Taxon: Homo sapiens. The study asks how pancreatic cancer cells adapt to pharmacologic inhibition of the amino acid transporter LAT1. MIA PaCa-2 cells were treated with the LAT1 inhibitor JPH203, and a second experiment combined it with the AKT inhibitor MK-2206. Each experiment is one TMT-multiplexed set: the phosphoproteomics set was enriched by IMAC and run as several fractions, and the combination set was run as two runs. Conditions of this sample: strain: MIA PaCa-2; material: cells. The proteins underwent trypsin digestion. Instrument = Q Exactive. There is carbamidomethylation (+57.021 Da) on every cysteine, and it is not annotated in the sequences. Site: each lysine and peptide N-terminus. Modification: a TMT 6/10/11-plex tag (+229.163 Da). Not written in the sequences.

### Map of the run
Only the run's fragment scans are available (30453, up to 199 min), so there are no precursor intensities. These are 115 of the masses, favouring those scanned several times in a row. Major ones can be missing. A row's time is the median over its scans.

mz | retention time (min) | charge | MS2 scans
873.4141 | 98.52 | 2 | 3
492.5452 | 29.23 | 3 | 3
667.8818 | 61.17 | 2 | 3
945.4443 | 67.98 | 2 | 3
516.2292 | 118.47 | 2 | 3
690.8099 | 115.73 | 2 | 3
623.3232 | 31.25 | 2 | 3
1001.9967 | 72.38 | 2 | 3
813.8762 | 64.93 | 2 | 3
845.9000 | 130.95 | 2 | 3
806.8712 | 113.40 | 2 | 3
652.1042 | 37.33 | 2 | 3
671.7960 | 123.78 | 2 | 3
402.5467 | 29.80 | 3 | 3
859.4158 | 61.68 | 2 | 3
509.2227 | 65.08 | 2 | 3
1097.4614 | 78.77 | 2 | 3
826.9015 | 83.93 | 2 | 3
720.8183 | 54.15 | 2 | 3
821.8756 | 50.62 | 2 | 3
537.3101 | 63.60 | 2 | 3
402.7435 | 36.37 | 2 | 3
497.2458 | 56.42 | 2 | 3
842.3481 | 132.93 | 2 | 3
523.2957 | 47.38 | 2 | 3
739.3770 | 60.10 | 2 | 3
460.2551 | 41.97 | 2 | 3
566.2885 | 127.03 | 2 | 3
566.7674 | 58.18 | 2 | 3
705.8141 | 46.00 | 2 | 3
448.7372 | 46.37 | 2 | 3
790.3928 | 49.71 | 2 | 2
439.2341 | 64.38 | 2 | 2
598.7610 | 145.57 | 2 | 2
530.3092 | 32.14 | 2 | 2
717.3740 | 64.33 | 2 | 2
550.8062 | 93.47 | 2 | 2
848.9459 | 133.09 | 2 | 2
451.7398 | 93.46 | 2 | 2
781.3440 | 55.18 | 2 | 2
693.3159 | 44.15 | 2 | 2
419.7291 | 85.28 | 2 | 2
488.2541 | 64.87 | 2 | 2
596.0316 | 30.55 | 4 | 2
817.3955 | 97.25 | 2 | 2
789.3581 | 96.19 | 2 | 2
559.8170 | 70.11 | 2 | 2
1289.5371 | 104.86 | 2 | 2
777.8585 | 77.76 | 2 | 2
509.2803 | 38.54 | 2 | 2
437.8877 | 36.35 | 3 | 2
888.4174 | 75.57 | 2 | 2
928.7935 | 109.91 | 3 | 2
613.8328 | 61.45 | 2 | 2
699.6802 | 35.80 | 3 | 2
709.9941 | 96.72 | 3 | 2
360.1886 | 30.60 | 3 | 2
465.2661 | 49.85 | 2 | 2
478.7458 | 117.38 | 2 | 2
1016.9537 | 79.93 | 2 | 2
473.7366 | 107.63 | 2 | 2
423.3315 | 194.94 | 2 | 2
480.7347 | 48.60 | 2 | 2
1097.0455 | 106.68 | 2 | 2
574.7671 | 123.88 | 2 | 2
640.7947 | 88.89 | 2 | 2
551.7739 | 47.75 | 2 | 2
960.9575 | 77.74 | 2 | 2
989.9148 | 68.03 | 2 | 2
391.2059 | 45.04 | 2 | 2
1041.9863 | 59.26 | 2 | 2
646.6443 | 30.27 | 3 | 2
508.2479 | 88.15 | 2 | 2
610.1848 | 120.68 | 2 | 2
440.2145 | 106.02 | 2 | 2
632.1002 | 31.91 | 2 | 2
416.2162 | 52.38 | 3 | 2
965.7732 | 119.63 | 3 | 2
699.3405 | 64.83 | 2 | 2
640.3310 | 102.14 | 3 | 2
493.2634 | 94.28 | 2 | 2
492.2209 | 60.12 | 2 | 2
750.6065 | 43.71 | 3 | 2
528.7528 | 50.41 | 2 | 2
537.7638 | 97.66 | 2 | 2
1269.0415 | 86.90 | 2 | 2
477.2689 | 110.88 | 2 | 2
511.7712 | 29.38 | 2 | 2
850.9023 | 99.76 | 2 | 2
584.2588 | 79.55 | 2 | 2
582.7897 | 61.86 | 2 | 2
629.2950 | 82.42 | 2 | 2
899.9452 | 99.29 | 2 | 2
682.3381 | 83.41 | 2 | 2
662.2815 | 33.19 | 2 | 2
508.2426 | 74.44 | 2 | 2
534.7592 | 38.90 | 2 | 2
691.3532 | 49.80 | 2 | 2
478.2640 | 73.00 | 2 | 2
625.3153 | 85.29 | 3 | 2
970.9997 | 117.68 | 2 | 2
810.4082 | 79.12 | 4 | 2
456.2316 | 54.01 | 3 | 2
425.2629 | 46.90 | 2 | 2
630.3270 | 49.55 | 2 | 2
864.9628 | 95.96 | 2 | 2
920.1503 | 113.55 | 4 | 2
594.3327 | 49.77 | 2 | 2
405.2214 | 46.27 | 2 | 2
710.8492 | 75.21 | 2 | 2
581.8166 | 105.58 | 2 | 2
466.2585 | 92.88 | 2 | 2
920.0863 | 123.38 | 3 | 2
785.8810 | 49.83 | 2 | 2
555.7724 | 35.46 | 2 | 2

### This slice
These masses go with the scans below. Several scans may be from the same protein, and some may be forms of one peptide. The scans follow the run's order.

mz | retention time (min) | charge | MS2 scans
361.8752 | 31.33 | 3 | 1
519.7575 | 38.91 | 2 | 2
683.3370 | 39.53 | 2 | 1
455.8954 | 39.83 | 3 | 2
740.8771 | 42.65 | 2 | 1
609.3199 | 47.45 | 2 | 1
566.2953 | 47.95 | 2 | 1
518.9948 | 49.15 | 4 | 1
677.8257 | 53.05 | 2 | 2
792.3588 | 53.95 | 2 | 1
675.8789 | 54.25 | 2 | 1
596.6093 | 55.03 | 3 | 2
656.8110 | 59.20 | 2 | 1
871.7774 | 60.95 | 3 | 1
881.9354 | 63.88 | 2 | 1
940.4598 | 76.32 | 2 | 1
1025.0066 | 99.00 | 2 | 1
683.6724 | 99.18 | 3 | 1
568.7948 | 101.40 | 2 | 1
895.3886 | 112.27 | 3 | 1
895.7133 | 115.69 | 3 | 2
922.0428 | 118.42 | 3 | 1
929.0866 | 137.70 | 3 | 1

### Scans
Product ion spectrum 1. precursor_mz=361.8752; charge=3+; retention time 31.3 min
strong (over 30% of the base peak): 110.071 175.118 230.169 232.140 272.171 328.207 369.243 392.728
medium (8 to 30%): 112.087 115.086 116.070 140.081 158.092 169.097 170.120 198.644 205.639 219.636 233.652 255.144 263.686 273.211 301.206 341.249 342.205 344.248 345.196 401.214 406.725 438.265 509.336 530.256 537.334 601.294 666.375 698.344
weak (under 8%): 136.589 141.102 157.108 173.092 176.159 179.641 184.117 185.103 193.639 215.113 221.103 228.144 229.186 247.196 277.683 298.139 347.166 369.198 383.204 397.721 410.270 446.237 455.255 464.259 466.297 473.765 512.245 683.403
Fragment assignments:
  112.087 imm. R-NH3
  136.589 y(2)²⁺
  157.108 y(1)-H2O
  158.092 y(1)-NH3
  175.118 y(1)
  193.639 b(1)²⁺
  230.169 intact tag
  233.652 b(2)-NH3²⁺
  255.144 y(2)-NH3
  272.171 y(2)
  277.683 b(3)²⁺
  298.139 PAE internal
  342.205 b(4)²⁺
  383.204 y(3)-H2O
  397.721 b(5)-H2O²⁺
  401.214 y(3)
  406.725 b(5)²⁺
  455.255 b(6)²⁺
  466.297 b(2)-NH3
  512.245 y(4)-H2O
  530.256 y(4)
  537.334 b(3)-NH3
  601.294 y(5)
  666.375 b(4)-NH3
  683.403 b(4)
  698.344 y(6)
ID: RPAEEPR, 99%
Source protein: Procollagen galactosyltransferase 1 (COLGALT1, Q8NBJ5) (or a close relative)

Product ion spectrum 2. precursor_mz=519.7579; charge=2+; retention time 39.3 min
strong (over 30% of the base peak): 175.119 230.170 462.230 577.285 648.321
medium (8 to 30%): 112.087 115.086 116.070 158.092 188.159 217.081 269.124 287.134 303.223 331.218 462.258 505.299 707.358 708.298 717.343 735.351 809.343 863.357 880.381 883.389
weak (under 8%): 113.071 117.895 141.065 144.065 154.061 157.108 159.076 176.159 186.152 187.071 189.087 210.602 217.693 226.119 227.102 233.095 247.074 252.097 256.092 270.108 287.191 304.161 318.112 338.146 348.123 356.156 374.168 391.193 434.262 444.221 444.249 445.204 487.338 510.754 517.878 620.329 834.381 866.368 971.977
Fragment assignments:
  112.087 imm. R-NH3
  141.065 AS-H2O internal
  157.108 y(1)-H2O
  158.092 y(1)-NH3
  159.076 AS internal
  175.119 y(1)
  187.071 DA internal
  189.087 SE-CO internal
  217.081 SE internal
  230.170 intact tag
  247.074 MD internal
  287.134 y(2)-NH3
  303.223 a(1)
  304.161 y(2)
  318.112 MDA internal
  331.218 b(1)
  374.168 y(3)-NH3
  391.193 y(3)
  434.262 a(2)
  444.221 y(4)-H2O
  444.249 b(2)-H2O
  445.204 y(4)-NH3
  462.230 y(4)
  462.258 b(2)
  510.754 prec-H2O²⁺
  577.285 b(3)
  620.329 a(4)
  648.321 b(4)
  707.358 a(5)
  708.298 y(6)
  717.343 b(5)-H2O
  735.351 b(5)
ID: TMDASER, 99%
Source protein: Aldehyde dehydrogenase 1A1 (ALDH1A1, P00352)

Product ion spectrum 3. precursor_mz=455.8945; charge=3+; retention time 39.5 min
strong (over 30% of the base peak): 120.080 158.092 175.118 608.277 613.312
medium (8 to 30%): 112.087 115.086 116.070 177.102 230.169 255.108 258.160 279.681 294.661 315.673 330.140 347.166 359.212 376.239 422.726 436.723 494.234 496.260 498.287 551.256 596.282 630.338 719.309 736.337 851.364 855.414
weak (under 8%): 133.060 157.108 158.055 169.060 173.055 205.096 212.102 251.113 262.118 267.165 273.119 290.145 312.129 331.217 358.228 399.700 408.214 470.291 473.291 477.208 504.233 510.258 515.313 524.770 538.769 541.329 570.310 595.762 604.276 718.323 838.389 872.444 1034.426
Fragment assignments:
  112.087 imm. R-NH3
  120.080 imm. F
  157.108 y(1)-H2O
  158.092 y(1)-NH3
  173.055 GD internal
  175.118 y(1)
  177.102 GF-CO internal
  205.096 GF internal
  230.169 intact tag
  258.160 b(2)²⁺
  262.118 GGF internal
  273.119 y(2)-NH3
  290.145 y(2)
  315.673 b(3)²⁺
  330.140 y(3)-NH3
  331.217 a(1)
  347.166 y(3)
  359.212 b(1)
  399.700 b(5)-NH3²⁺
  408.214 b(5)²⁺
  436.723 b(6)²⁺
  477.208 y(4)-NH3
  494.234 y(4)
  498.287 b(2)-NH3
  504.233 y(9)²⁺
  510.258 b(7)²⁺
  515.313 b(2)
  538.769 b(8)²⁺
  551.256 y(5)
  596.282 b(9)²⁺
  608.277 y(6)
  613.312 b(3)-NH3
  630.338 b(3)
  718.323 y(7)-H2O
  719.309 y(7)-NH3
  736.337 y(7)
  851.364 y(8)
  855.414 b(6)-NH3
  872.444 b(6)
ID: ERDQGGFGDR, 99%
Source protein: Far upstream element-binding protein 2 (KHSRP, Q92945)

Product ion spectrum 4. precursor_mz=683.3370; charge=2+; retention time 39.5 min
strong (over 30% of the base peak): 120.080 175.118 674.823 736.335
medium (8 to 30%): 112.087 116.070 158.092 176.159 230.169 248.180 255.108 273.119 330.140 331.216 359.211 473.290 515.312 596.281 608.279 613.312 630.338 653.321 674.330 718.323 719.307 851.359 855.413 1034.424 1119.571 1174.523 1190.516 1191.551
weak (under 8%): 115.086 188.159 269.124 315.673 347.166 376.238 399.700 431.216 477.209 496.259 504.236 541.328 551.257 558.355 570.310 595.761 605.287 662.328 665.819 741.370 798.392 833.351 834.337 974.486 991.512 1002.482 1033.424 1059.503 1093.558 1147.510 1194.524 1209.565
Same neutral mass as scan 3, in a different charge state and at about the same time. The peaks in common include that scan's b(9)²⁺, y(1), y(3), y(5), y(6), y(7), y(8) and y(9)²⁺.
Fragment assignments:
  112.087 imm. R-NH3
  120.080 imm. F
  158.092 y(1)-NH3
  175.118 y(1)
  230.169 intact tag
  273.119 y(2)-NH3
  330.140 y(3)-NH3
  331.216 a(1)
  347.166 y(3)
  359.211 b(1)
  399.700 b(5)-NH3²⁺
  477.209 y(4)-NH3
  504.236 y(9)²⁺
  515.312 b(2)
  551.257 y(5)
  596.281 b(9)²⁺
  608.279 y(6)
  613.312 b(3)-NH3
  630.338 b(3)
  674.330 prec-H2O²⁺
  674.823 prec-NH3²⁺
  718.323 y(7)-H2O
  719.307 y(7)-NH3
  736.335 y(7)
  741.370 b(4)-NH3
  798.392 b(5)-NH3
  833.351 y(8)-H2O
  834.337 y(8)-NH3
  851.359 y(8)
  855.413 b(6)-NH3
  1002.482 b(7)-NH3
  1059.503 b(8)-NH3
  1174.523 b(9)-NH3
  1191.551 b(9)
ID: ERDQGGFGDR, 99%
Source protein: Far upstream element-binding protein 2 (KHSRP, Q92945)

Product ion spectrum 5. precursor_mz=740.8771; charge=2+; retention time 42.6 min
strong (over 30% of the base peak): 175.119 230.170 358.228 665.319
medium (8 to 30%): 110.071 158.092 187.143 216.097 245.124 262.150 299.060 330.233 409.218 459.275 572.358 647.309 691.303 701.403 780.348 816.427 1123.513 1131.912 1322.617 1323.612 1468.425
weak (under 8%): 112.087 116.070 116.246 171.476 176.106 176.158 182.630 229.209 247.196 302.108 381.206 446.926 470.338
Fragment assignments:
  112.087 imm. R-NH3
  158.092 y(1)-NH3
  175.119 y(1)
  216.097 SQ internal
  230.170 intact tag
  245.124 y(2)-NH3
  262.150 y(2)
  330.233 a(1)
  358.228 b(1)
  459.275 b(2)
  572.358 b(3)
  647.309 y(6)-H2O
  665.319 y(6)
  701.403 b(4)
  780.348 y(7)
  816.427 b(5)
  1123.513 y(10)
ID: QTLEN[Deamidated]SQTSSR, 99%
Source protein: Nuclear receptor coactivator 4 (NCOA4, Q13772)

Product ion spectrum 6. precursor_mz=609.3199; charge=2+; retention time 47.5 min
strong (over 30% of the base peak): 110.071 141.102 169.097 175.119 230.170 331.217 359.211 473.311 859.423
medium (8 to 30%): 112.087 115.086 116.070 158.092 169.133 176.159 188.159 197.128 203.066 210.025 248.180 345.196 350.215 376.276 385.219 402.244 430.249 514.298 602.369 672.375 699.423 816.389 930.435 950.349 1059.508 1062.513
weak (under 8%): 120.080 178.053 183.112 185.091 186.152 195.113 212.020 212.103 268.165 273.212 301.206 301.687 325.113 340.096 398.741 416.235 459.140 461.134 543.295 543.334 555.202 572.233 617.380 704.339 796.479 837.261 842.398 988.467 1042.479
Fragment assignments:
  112.087 imm. R-NH3
  158.092 y(1)-NH3
  175.119 y(1)
  230.170 intact tag
  331.217 a(1)
  359.211 b(1)
  385.219 y(3)-NH3
  402.244 y(3)
  543.295 b(3)
  572.233 PSTGDN internal
  816.389 b(6)
  842.398 y(8)-NH3
  859.423 y(8)
  930.435 b(7)
ID: EPSTGDNIR, 50%
Source protein: Small integral membrane protein 7 (SMIM7, Q9BQ49), if the peptide is right

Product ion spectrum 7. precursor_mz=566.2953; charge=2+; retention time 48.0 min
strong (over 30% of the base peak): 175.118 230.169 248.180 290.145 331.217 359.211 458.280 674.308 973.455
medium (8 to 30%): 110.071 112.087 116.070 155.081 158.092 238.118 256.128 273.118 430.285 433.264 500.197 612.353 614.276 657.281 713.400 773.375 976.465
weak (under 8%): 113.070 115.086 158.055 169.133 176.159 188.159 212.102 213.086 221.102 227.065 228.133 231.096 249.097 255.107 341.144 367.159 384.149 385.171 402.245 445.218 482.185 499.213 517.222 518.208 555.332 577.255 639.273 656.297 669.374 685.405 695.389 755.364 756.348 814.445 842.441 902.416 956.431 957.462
Fragment assignments:
  112.087 imm. R-NH3
  155.081 PG internal
  158.092 y(1)-NH3
  175.118 y(1)
  213.086 TE-H2O internal
  230.169 intact tag
  231.096 TE internal
  238.118 PGT-H2O internal
  256.128 PGT internal
  273.118 y(2)-NH3
  290.145 y(2)
  331.217 a(1)
  359.211 b(1)
  385.171 PGTE internal
  430.285 a(2)
  458.280 b(2)
  500.197 PGTED internal
  555.332 b(3)
  577.255 y(5)
  612.353 b(4)
  656.297 y(6)-H2O
  657.281 y(6)-NH3
  674.308 y(6)
  685.405 a(5)
  695.389 b(5)-H2O
  713.400 b(5)
  755.364 y(7)-H2O
  756.348 y(7)-NH3
  773.375 y(7)
  814.445 a(6)
  842.441 b(6)
  957.462 b(7)
ID: EVPGTEDR, 99%
Source protein: Nuclear receptor coactivator 4 (NCOA4, Q13772)

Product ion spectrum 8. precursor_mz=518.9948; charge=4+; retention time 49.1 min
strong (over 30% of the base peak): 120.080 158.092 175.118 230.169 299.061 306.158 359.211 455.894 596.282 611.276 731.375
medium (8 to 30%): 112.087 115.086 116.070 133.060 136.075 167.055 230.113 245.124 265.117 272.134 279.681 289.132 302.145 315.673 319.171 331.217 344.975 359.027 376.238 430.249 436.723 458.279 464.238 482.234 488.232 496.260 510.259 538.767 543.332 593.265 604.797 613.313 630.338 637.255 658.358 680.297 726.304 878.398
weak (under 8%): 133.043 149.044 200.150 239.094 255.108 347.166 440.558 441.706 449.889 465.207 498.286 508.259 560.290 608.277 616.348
Against scan 3, the neutral mass is about 707.29 Da heavier. Recurring here: that scan's b(1), b(3), b(3)²⁺, b(6)²⁺, b(7)²⁺, b(8)²⁺, b(9)²⁺ and y(1).
Fragment assignments:
  112.087 imm. R-NH3
  120.080 imm. F
  136.075 imm. Y
  158.092 y(1)-NH3
  175.118 y(1)
  230.169 intact tag
  245.124 y(2)-NH3
  272.134 RD internal
  302.145 y(3)-NH3
  315.673 b(3)²⁺
  319.171 y(3)
  331.217 a(1)
  359.211 b(1)
  436.723 b(6)²⁺
  441.706 y(7)²⁺
  449.889 b(10)³⁺
  465.207 y(4)-NH3
  482.234 y(4)
  488.232 b(11)³⁺
  498.286 b(2)-NH3
  510.259 b(7)²⁺
  538.767 b(8)²⁺
  593.265 y(5)-H2O
  596.282 b(9)²⁺
  611.276 y(5)
  613.313 b(3)-NH3
  630.338 b(3)
  726.304 y(6)
ID: ERDQGGFGDRN[Deamidated]EYGSR, 98%
Source protein: Far upstream element-binding protein 2 (KHSRP, Q92945)

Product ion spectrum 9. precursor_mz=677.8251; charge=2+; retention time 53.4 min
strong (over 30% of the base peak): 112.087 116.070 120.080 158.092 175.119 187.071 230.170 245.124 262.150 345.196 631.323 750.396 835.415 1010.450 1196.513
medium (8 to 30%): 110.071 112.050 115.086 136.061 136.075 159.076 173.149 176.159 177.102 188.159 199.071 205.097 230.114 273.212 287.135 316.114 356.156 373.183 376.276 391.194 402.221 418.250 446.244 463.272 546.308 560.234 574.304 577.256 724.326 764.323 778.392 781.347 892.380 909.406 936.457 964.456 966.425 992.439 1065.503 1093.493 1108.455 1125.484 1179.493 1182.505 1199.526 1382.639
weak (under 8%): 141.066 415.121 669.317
Fragment assignments:
  112.087 imm. R-NH3
  120.080 imm. F
  158.092 y(1)-NH3
  159.076 GE-CO internal
  175.119 y(1)
  177.102 GF-CO internal
  187.071 GE internal
  205.097 GF internal
  230.114 TQ internal
  230.170 intact tag
  245.124 y(2)-NH3
  262.150 y(2)
  287.135 TQG internal
  316.114 GEE internal
  345.196 b(1)
  373.183 y(3)-H2O
  391.194 y(3)
  418.250 a(2)
  446.244 b(2)
  546.308 a(3)
  560.234 y(5)-NH3
  574.304 b(3)
  577.256 y(5)
  631.323 b(4)
  669.317 prec-NH3²⁺
  724.326 y(6)
  750.396 a(5)
  764.323 y(7)-NH3
  778.392 b(5)
  781.347 y(7)
  835.415 b(6)
  892.380 y(8)-NH3
  909.406 y(8)
  936.457 a(7)
  964.456 b(7)
  992.439 y(9)-H2O
  1010.450 y(9)
  1065.503 a(8)
  1093.493 b(8)
ID: DTQGFGEESR, 99%
Source protein: Small integral membrane protein 7 (SMIM7, Q9BQ49)

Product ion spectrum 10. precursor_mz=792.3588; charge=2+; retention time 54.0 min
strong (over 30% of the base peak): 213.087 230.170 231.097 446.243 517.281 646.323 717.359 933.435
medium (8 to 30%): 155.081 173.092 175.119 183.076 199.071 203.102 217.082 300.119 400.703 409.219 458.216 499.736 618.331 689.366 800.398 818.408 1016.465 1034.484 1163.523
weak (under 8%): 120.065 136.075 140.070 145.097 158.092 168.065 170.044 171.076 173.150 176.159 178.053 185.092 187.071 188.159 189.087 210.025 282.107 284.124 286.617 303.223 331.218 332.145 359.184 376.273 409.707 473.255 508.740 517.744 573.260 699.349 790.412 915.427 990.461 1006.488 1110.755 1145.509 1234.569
Fragment assignments:
  120.065 y(1)
  145.097 AT-CO internal
  155.081 AT-H2O internal
  173.092 AT internal
  187.071 DA internal
  189.087 TD-CO internal
  199.071 TD-H2O internal
  217.082 TD internal
  230.170 intact tag
  231.097 y(2)-H2O
  303.223 a(1)
  331.218 b(1)
  332.145 y(3)-H2O
  446.243 b(2)
  517.281 b(3)
  618.331 a(4)
  646.323 b(4)
  689.366 a(5)
  699.349 b(5)-H2O
  717.359 b(5)
  790.412 a(6)
  800.398 b(6)-H2O
  818.408 b(6)
  915.427 b(7)-H2O
  933.435 b(7)
  1006.488 a(8)
  1016.465 b(8)-H2O
  1034.484 b(8)
  1145.509 b(9)-H2O
  1163.523 b(9)
  1234.569 b(10)
ID: TDAEATDTEATET, 99%
Source protein: Small ribosomal subunit protein bS16m (MRPS16, Q9Y3D3)

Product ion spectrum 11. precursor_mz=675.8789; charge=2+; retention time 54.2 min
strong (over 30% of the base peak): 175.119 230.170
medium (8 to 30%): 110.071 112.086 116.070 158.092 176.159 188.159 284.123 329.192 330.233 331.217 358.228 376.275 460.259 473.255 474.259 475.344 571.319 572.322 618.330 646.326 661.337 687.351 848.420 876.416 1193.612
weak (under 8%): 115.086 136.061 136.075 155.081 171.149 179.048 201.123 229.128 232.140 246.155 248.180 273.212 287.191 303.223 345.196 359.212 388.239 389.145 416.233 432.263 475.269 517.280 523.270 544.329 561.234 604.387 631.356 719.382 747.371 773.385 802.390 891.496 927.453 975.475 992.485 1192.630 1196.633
Fragment assignments:
  230.170 intact tag
  303.223 a(1)
  331.217 b(1)
  376.275 y(1)
  432.263 a(2)
  460.259 b(2)
  475.344 y(2)
  517.280 b(3)
  604.387 y(3)
  618.330 a(4)
  646.326 b(4)
  747.371 b(5)
  848.420 a(6)
  876.416 b(6)
  891.496 y(6)
  975.475 b(7)
ID: TEGETEVK, 99%
Source protein: Spermatid perinuclear RNA-binding protein (STRBP, Q96SI9)

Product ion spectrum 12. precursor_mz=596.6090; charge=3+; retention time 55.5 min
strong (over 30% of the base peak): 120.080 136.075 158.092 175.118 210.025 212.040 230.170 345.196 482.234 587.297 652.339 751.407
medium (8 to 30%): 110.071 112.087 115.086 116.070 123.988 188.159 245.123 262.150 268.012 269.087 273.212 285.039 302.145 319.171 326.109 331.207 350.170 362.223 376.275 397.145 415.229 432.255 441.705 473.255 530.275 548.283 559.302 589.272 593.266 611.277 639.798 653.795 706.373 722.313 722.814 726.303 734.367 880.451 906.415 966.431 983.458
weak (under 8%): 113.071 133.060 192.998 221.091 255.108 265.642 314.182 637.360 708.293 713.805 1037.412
Against scan 8, this peptide measures about 285.14 Da lighter. The peaks in common include scan 8's y(1), y(3), y(4), y(5), y(6) and y(7)²⁺. Shifted by that mass: that scan's b(3) to 345.196 (b(1) here).
Fragment assignments:
  112.087 imm. R-NH3
  120.080 imm. F
  136.075 imm. Y
  158.092 y(1)-NH3
  175.118 y(1)
  221.091 YG internal
  230.170 intact tag
  245.123 y(2)-NH3
  262.150 y(2)
  302.145 y(3)-NH3
  319.171 y(3)
  345.196 b(1)
  441.705 y(7)²⁺
  473.255 b(2)
  482.234 y(4)
  530.275 b(3)
  559.302 a(4)
  587.297 b(4)
  589.272 b(9)²⁺
  593.266 y(5)-H2O
  611.277 y(5)
  653.795 b(10)²⁺
  706.373 a(5)
  708.293 y(6)-H2O
  713.805 y(13)-NH3²⁺
  722.313 y(13)²⁺
  722.814 y(13)²⁺ M+1
  726.303 y(6)
  734.367 b(5)
  906.415 b(7)
ID: DQGGFGDRN[Deamidated]EYGSR, 99%
Source protein: Far upstream element-binding protein 2 (KHSRP, Q92945)

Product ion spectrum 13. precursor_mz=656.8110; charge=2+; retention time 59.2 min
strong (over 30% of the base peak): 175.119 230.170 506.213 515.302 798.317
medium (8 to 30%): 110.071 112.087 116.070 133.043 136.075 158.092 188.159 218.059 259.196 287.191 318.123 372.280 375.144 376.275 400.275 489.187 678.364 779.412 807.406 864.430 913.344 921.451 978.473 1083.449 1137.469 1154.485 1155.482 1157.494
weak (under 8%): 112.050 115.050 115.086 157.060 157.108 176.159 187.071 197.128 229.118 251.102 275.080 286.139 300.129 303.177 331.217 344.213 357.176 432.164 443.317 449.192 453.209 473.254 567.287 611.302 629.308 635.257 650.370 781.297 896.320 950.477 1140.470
Fragment assignments:
  112.087 imm. R-NH3
  115.050 GG internal
  133.043 imm. C(cam)
  136.075 imm. Y
  157.108 y(1)-H2O
  158.092 y(1)-NH3
  175.119 y(1)
  187.071 EG internal
  218.059 GC internal
  229.118 LD internal
  230.170 intact tag
  259.196 a(1)
  275.080 GGC internal
  287.191 b(1)
  318.123 y(2)-NH3
  372.280 a(2)
  375.144 y(3)-NH3
  400.275 b(2)
  432.164 y(4)-NH3
  449.192 y(4)
  489.187 y(5)-NH3
  506.213 y(5)
  515.302 b(3)
  635.257 y(6)
  650.370 a(4)
  678.364 b(4)
  779.412 a(5)
  781.297 y(7)-NH3
  798.317 y(7)
  807.406 b(5)
  864.430 b(6)
  896.320 y(8)-NH3
  913.344 y(8)
  921.451 b(7)
  950.477 a(8)
  978.473 b(8)
ID: GLDYEGGGCR, 99%
Source protein: Multifunctional procollagen lysine hydroxylase and glycosyltransferase LH3 (PLOD3, O60568)

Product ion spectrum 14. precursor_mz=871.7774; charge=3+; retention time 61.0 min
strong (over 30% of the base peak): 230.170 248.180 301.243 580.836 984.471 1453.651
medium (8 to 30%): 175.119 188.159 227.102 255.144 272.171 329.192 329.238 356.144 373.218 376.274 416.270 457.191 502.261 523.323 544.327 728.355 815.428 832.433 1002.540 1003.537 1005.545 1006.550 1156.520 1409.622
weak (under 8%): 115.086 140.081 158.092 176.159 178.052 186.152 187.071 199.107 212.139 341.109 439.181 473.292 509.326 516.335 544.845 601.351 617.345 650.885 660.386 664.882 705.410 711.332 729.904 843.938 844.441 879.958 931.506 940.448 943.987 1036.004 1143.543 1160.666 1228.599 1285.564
Fragment assignments:
  158.092 y(1)-NH3
  175.119 y(1)
  187.071 EG internal
  199.107 TP internal
  227.102 PE internal
  230.170 intact tag
  255.144 y(2)-NH3
  272.171 y(2)
  301.243 a(1)
  329.238 b(1)
  356.144 PEE internal
  373.218 y(3)
  416.270 b(2)
  457.191 PEET internal
  473.292 KD internal
  502.261 y(4)
  516.335 a(3)
  523.323 b(6)²⁺
  544.327 b(3)
  580.836 b(7)²⁺
  601.351 b(4)
  617.345 GSKD internal
  664.882 b(9)²⁺
  711.332 y(6)-NH3
  728.355 y(6)
  815.428 b(12)²⁺
  843.938 b(13)²⁺
  844.441 b(13)²⁺ M+1
  984.471 y(9)
  1156.520 y(11)
  1160.666 b(7)
  1285.564 y(12)
  1453.651 y(14)
ID: VSQGSKDPAEGDGAQPEETPR, 99%
Source protein: Neutral alpha-glucosidase AB (GANAB, Q14697)

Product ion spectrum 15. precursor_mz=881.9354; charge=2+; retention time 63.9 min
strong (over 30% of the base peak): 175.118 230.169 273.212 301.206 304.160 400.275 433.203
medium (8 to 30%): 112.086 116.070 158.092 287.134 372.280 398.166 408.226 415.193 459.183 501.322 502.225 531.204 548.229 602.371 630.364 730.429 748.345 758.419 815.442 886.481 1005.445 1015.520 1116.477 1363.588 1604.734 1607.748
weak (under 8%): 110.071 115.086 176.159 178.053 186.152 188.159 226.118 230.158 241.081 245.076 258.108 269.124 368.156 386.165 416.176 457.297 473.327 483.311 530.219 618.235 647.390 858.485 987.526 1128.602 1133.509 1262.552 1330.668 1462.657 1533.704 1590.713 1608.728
Fragment assignments:
  112.086 imm. R-NH3
  158.092 y(1)-NH3
  175.118 y(1)
  230.169 intact tag
  245.076 N[Deamidated]E internal
  258.108 EQ internal
  273.212 a(1)
  287.134 y(2)-NH3
  301.206 b(1)
  304.160 y(2)
  372.280 a(2)
  386.165 EQGA internal
  400.275 b(2)
  415.193 y(3)-H2O
  416.176 y(3)-NH3
  433.203 y(3)
  473.327 a(3)
  483.311 b(3)-H2O
  501.322 b(3)
  530.219 y(4)-H2O
  531.204 y(4)-NH3
  548.229 y(4)
  602.371 a(4)
  618.235 y(5)-NH3
  630.364 b(4)
  730.429 a(5)
  748.345 y(6)
  758.419 b(5)
  815.442 b(6)
  858.485 a(7)
  886.481 b(7)
  987.526 a(8)
  1005.445 y(9)
  1015.520 b(8)
  1116.477 y(10)-NH3
  1128.602 b(9)
  1133.509 y(10)
  1262.552 y(11)
  1330.668 b(11)
  1363.588 y(12)
  1462.657 y(13)
ID: AVTEQGAELSN[Deamidated]EER, 99%
Source protein: 14-3-3 protein theta (YWHAQ, P27348)

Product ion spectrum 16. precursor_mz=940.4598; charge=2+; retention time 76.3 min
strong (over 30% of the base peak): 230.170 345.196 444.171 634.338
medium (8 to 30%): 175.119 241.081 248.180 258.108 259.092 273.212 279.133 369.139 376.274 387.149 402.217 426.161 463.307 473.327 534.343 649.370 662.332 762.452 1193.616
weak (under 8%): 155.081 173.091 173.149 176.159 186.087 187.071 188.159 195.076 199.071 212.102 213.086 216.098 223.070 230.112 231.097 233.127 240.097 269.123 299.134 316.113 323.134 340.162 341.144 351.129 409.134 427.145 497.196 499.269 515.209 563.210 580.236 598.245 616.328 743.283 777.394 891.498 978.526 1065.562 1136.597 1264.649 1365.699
Fragment assignments: none
ID: unknown

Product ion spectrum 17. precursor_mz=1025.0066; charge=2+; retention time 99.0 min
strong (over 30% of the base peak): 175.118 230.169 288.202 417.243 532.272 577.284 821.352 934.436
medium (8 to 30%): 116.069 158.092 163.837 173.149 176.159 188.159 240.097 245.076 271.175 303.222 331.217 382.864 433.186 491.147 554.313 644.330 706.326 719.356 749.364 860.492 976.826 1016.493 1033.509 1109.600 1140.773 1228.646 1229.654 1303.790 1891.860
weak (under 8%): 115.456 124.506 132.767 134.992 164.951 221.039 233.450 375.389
Fragment assignments:
  158.092 y(1)-NH3
  175.118 y(1)
  230.169 intact tag
  245.076 DE internal
  271.175 y(2)-NH3
  288.202 y(2)
  303.222 a(1)
  331.217 b(1)
  417.243 y(3)
  532.272 y(4)
  577.284 b(3)
  706.326 b(4)
  821.352 b(5)
  934.436 b(6)
  1016.493 y(8)
  1033.509 b(7)
  1228.646 y(10)
ID: TMDEDIVIQQDDEIR, 99%
Source protein: DNA-directed RNA polymerase II subunit RPB7 (POLR2G, P62487)

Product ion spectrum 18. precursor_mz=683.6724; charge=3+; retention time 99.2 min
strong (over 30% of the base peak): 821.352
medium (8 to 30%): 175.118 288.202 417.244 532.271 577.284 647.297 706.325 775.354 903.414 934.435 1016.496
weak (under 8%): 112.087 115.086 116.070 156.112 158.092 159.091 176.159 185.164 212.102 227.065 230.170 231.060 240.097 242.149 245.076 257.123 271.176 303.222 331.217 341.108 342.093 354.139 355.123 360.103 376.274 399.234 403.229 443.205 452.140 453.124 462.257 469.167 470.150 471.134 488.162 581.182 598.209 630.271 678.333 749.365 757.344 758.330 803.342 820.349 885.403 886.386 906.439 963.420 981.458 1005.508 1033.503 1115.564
Same neutral mass as scan 17, at another charge and at about the same time. Shared peaks include scan 17's b(5), b(6), b(7), y(1), y(2), y(3), y(4) and y(8).
Fragment assignments:
  112.087 imm. R-NH3
  158.092 y(1)-NH3
  175.118 y(1)
  227.065 DE-H2O internal
  230.170 intact tag
  231.060 DD internal
  242.149 IQ internal
  245.076 DE internal
  257.123 QQ internal
  271.176 y(2)-NH3
  288.202 y(2)
  303.222 a(1)
  331.217 b(1)
  342.093 DED-H2O internal
  360.103 DED internal
  399.234 y(3)-H2O
  417.244 y(3)
  443.205 y(7)-H2O²⁺
  462.257 b(2)
  488.162 QDDE internal
  532.271 y(4)
  577.284 b(3)
  630.271 y(5)-NH3
  647.297 y(5)
  678.333 a(4)
  706.325 b(4)
  757.344 y(6)-H2O
  758.330 y(6)-NH3
  775.354 y(6)
  803.342 b(5)-H2O
  821.352 b(5)
  885.403 y(7)-H2O
  886.386 y(7)-NH3
  903.414 y(7)
  906.439 a(6)
  934.435 b(6)
  1005.508 a(7)
  1016.496 y(8)
  1033.503 b(7)
  1115.564 y(9)
ID: TMDEDIVIQQDDEIR, 99%
Source protein: DNA-directed RNA polymerase II subunit RPB7 (POLR2G, P62487)

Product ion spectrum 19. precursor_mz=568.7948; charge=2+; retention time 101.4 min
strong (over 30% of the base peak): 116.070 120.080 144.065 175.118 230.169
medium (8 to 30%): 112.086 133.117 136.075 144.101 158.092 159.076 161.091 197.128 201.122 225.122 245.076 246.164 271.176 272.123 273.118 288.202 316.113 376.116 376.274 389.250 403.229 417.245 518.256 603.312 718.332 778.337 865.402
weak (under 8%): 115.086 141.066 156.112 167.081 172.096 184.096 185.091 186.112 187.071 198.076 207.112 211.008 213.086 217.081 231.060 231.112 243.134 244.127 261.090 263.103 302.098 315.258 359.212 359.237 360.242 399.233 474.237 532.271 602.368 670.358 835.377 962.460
Fragment assignments: none
ID: unidentified

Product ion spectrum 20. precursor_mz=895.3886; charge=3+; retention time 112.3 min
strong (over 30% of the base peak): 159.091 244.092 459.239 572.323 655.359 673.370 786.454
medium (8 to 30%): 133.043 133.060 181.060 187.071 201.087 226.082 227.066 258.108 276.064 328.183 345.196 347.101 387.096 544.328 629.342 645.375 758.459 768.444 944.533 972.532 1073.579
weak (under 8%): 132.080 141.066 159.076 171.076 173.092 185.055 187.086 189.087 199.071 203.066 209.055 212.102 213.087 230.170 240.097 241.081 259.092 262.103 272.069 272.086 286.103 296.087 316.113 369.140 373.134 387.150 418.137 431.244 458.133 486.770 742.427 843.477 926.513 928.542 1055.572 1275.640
Fragment assignments:
  133.043 imm. C(cam)
  133.060 y(1)
  141.066 SA-H2O internal
  159.076 SA internal
  159.091 imm. W
  171.076 TS-H2O internal
  173.092 AE-CO internal
  185.055 SD-H2O internal
  187.071 GE internal
  189.087 TS internal
  201.087 AE internal
  203.066 SD internal
  230.170 intact tag
  240.097 AGE-H2O internal
  241.081 EE-H2O internal
  244.092 y(2)-H2O
  258.108 AGE internal
  259.092 EE internal
  262.103 y(2)
  276.064 CD internal
  316.113 y(3)-NH3
  345.196 b(1)
  347.101 CDA internal
  373.134 y(4)-NH3
  387.150 AGEE internal
  418.137 CDAA internal
  431.244 a(2)
  459.239 b(2)
  544.328 a(3)
  572.323 b(3)
  645.375 a(4)
  655.359 b(4)-H2O
  673.370 b(4)
  758.459 a(5)
  768.444 b(5)-H2O
  786.454 b(5)
  944.533 a(6)
  972.532 b(6)
  1055.572 b(7)-H2O
  1073.579 b(7)
  1275.640 b(9)
ID: DNLTLWTSDSAGEECDAAEGAEN, 90%
Source protein: 14-3-3 protein theta (YWHAQ, P27348)

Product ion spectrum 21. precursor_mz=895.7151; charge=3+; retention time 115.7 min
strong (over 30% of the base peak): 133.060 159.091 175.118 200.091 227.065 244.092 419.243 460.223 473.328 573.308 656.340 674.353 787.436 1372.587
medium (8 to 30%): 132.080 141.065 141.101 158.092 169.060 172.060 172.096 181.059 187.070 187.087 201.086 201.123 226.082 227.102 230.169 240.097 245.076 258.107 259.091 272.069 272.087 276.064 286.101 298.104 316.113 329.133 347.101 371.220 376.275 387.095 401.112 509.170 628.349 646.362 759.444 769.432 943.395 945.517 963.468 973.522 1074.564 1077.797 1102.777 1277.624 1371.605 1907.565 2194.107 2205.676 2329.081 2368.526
Against scan 20, the neutral mass is about 0.98 Da heavier. Shared peaks include scan 20's y(1). Moved by the same mass: that scan's b(2) to 460.223, b(3) to 573.308, b(4) to 674.353, b(5) to 787.436, b(6) to 973.522.
Fragment assignments:
  133.060 y(1)
  159.091 imm. W
  230.169 intact tag
  240.097 AGE-H2O internal
  244.092 y(2)-H2O
  245.076 y(2)-NH3
  258.107 AGE internal
  316.113 y(3)-NH3
  347.101 CDA internal
  460.223 b(2)
  573.308 b(3)
  646.362 a(4)
  656.340 b(4)-H2O
  674.353 b(4)
  759.444 a(5)
  769.432 b(5)-H2O
  787.436 b(5)
  945.517 a(6)
  973.522 b(6)
  1074.564 b(7)
ID: DN[Deamidated]LTLWTSDSAGEECDAAEGAEN, 90%
Source protein: 14-3-3 protein theta (YWHAQ, P27348)

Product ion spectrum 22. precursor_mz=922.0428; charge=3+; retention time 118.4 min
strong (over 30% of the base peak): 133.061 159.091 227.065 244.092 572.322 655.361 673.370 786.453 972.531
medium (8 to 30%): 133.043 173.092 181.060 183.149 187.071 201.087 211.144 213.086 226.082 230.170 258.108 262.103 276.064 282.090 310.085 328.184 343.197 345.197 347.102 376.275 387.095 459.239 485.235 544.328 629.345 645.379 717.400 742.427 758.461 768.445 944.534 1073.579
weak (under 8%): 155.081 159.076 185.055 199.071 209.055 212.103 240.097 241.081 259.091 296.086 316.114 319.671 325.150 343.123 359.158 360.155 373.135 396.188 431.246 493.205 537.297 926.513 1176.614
Fragment assignments:
  133.043 imm. C(cam)
  133.061 y(1)
  159.076 SA internal
  159.091 imm. W
  173.092 AE-CO internal
  187.071 GE internal
  201.087 AE internal
  230.170 intact tag
  240.097 AGE-H2O internal
  241.081 EE-H2O internal
  244.092 y(2)-H2O
  258.108 AGE internal
  259.091 EE internal
  262.103 y(2)
  276.064 CD internal
  316.114 y(3)-NH3
  345.197 b(1)
  347.102 CDA internal
  373.135 y(4)-NH3
  431.246 a(2)
  459.239 b(2)
  544.328 a(3)
  572.322 b(3)
  645.379 a(4)
  655.361 b(4)-H2O
  673.370 b(4)
  758.461 a(5)
  768.445 b(5)-H2O
  786.453 b(5)
  944.534 a(6)
  972.531 b(6)
  1073.579 b(7)
ID: DNLTLWTS[Phospho]DSAGEECDAAEGAEN, 50%; alternatively DNLTLWTSDS[Phospho]AGEECDAAEGAEN, 40%
Positional isomers that this scan does not fully resolve.
Source protein: 14-3-3 protein theta (YWHAQ, P27348)

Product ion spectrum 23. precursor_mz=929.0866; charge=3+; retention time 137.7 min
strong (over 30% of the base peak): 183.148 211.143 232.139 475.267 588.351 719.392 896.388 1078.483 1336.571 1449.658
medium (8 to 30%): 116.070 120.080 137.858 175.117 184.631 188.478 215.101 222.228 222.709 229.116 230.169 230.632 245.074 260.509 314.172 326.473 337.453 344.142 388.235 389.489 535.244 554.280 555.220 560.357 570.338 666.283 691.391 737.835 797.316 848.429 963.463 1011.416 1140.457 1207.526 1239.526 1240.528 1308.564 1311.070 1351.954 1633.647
Fragment assignments:
  175.117 y(1)
  183.148 PI-CO internal
  211.143 PI internal
  215.101 DV internal
  229.116 VE internal
  230.169 intact tag
  232.139 y(2)
  245.074 ED internal
  344.142 VED internal
  388.235 b(2)
  475.267 b(3)
  535.244 y(5)
  554.280 PIVED internal
  560.357 a(4)
  570.338 b(4)-H2O
  588.351 b(4)
  666.283 y(6)
  691.391 a(5)
  719.392 b(5)
  797.316 y(7)
  848.429 b(6)
  896.388 y(8)
  963.463 b(7)
  1011.416 y(9)
  1078.483 b(8)
  1140.457 y(10)
  1207.526 b(9)
  1239.526 y(11)
  1240.528 y(11) M+1
  1308.564 a(10)
  1336.571 b(10)
  1449.658 y(13)
ID: GTSLMEDDEEPIVEDVMMSSEGR, 99%
Source protein: Cohesin subunit SA-2 (STAG2, Q8N3U4)

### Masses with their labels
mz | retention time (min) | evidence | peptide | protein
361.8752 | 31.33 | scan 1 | RPAEEPR | COLGALT1 (or a close relative)
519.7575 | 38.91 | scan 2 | TMDASER | ALDH1A1
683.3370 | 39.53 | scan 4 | ERDQGGFGDR | KHSRP
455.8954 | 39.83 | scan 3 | ERDQGGFGDR | KHSRP
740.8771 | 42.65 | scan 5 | QTLEN[Deamidated]SQTSSR | NCOA4
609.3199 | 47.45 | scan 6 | EPSTGDNIR (uncertain) | SMIM7, if the peptide is right
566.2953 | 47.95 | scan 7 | EVPGTEDR | NCOA4
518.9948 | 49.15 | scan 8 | ERDQGGFGDRN[Deamidated]EYGSR | KHSRP
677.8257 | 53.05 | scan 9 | DTQGFGEESR | SMIM7
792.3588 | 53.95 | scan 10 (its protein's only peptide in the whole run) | TDAEATDTEATET | MRPS16 (rests on one peptide)
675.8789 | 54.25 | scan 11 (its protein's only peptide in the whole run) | TEGETEVK | STRBP (rests on one peptide)
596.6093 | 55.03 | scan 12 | DQGGFGDRN[Deamidated]EYGSR | KHSRP
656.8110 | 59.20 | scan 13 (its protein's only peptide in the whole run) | GLDYEGGGCR | PLOD3 (rests on one peptide)
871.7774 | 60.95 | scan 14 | VSQGSKDPAEGDGAQPEETPR | GANAB
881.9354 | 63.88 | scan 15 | AVTEQGAELSN[Deamidated]EER | YWHAQ
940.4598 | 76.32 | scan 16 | no label | -
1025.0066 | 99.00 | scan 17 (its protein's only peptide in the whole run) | TMDEDIVIQQDDEIR | POLR2G (rests on one peptide)
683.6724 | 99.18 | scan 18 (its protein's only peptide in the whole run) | TMDEDIVIQQDDEIR | POLR2G (rests on one peptide)
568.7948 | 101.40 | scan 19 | no label | -
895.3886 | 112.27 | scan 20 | DNLTLWTSDSAGEECDAAEGAEN | YWHAQ
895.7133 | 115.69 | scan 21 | DN[Deamidated]LTLWTSDSAGEECDAAEGAEN | YWHAQ
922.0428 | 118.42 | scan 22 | DNLTLWTS[Phospho]DSAGEECDAAEGAEN (site uncertain) | YWHAQ
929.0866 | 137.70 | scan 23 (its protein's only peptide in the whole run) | GTSLMEDDEEPIVEDVMMSSEGR | STAG2 (rests on one peptide)

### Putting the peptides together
- Scans 3, 4, 8 and 12: 3 peptides of Far upstream element-binding protein 2 (KHSRP, Q92945). These scans cover residues 305-320 of its 711 residues.
- Scans 5 and 7: 2 peptides of Nuclear receptor coactivator 4 (NCOA4, Q13772). These scans cover residues 232-242 and 510-517 of its 614 residues.
- Scans 15, 20, 21 and 22: 2 peptides of 14-3-3 protein theta (YWHAQ, P27348). These scans cover residues 28-41 and 223-245 of its 245 residues.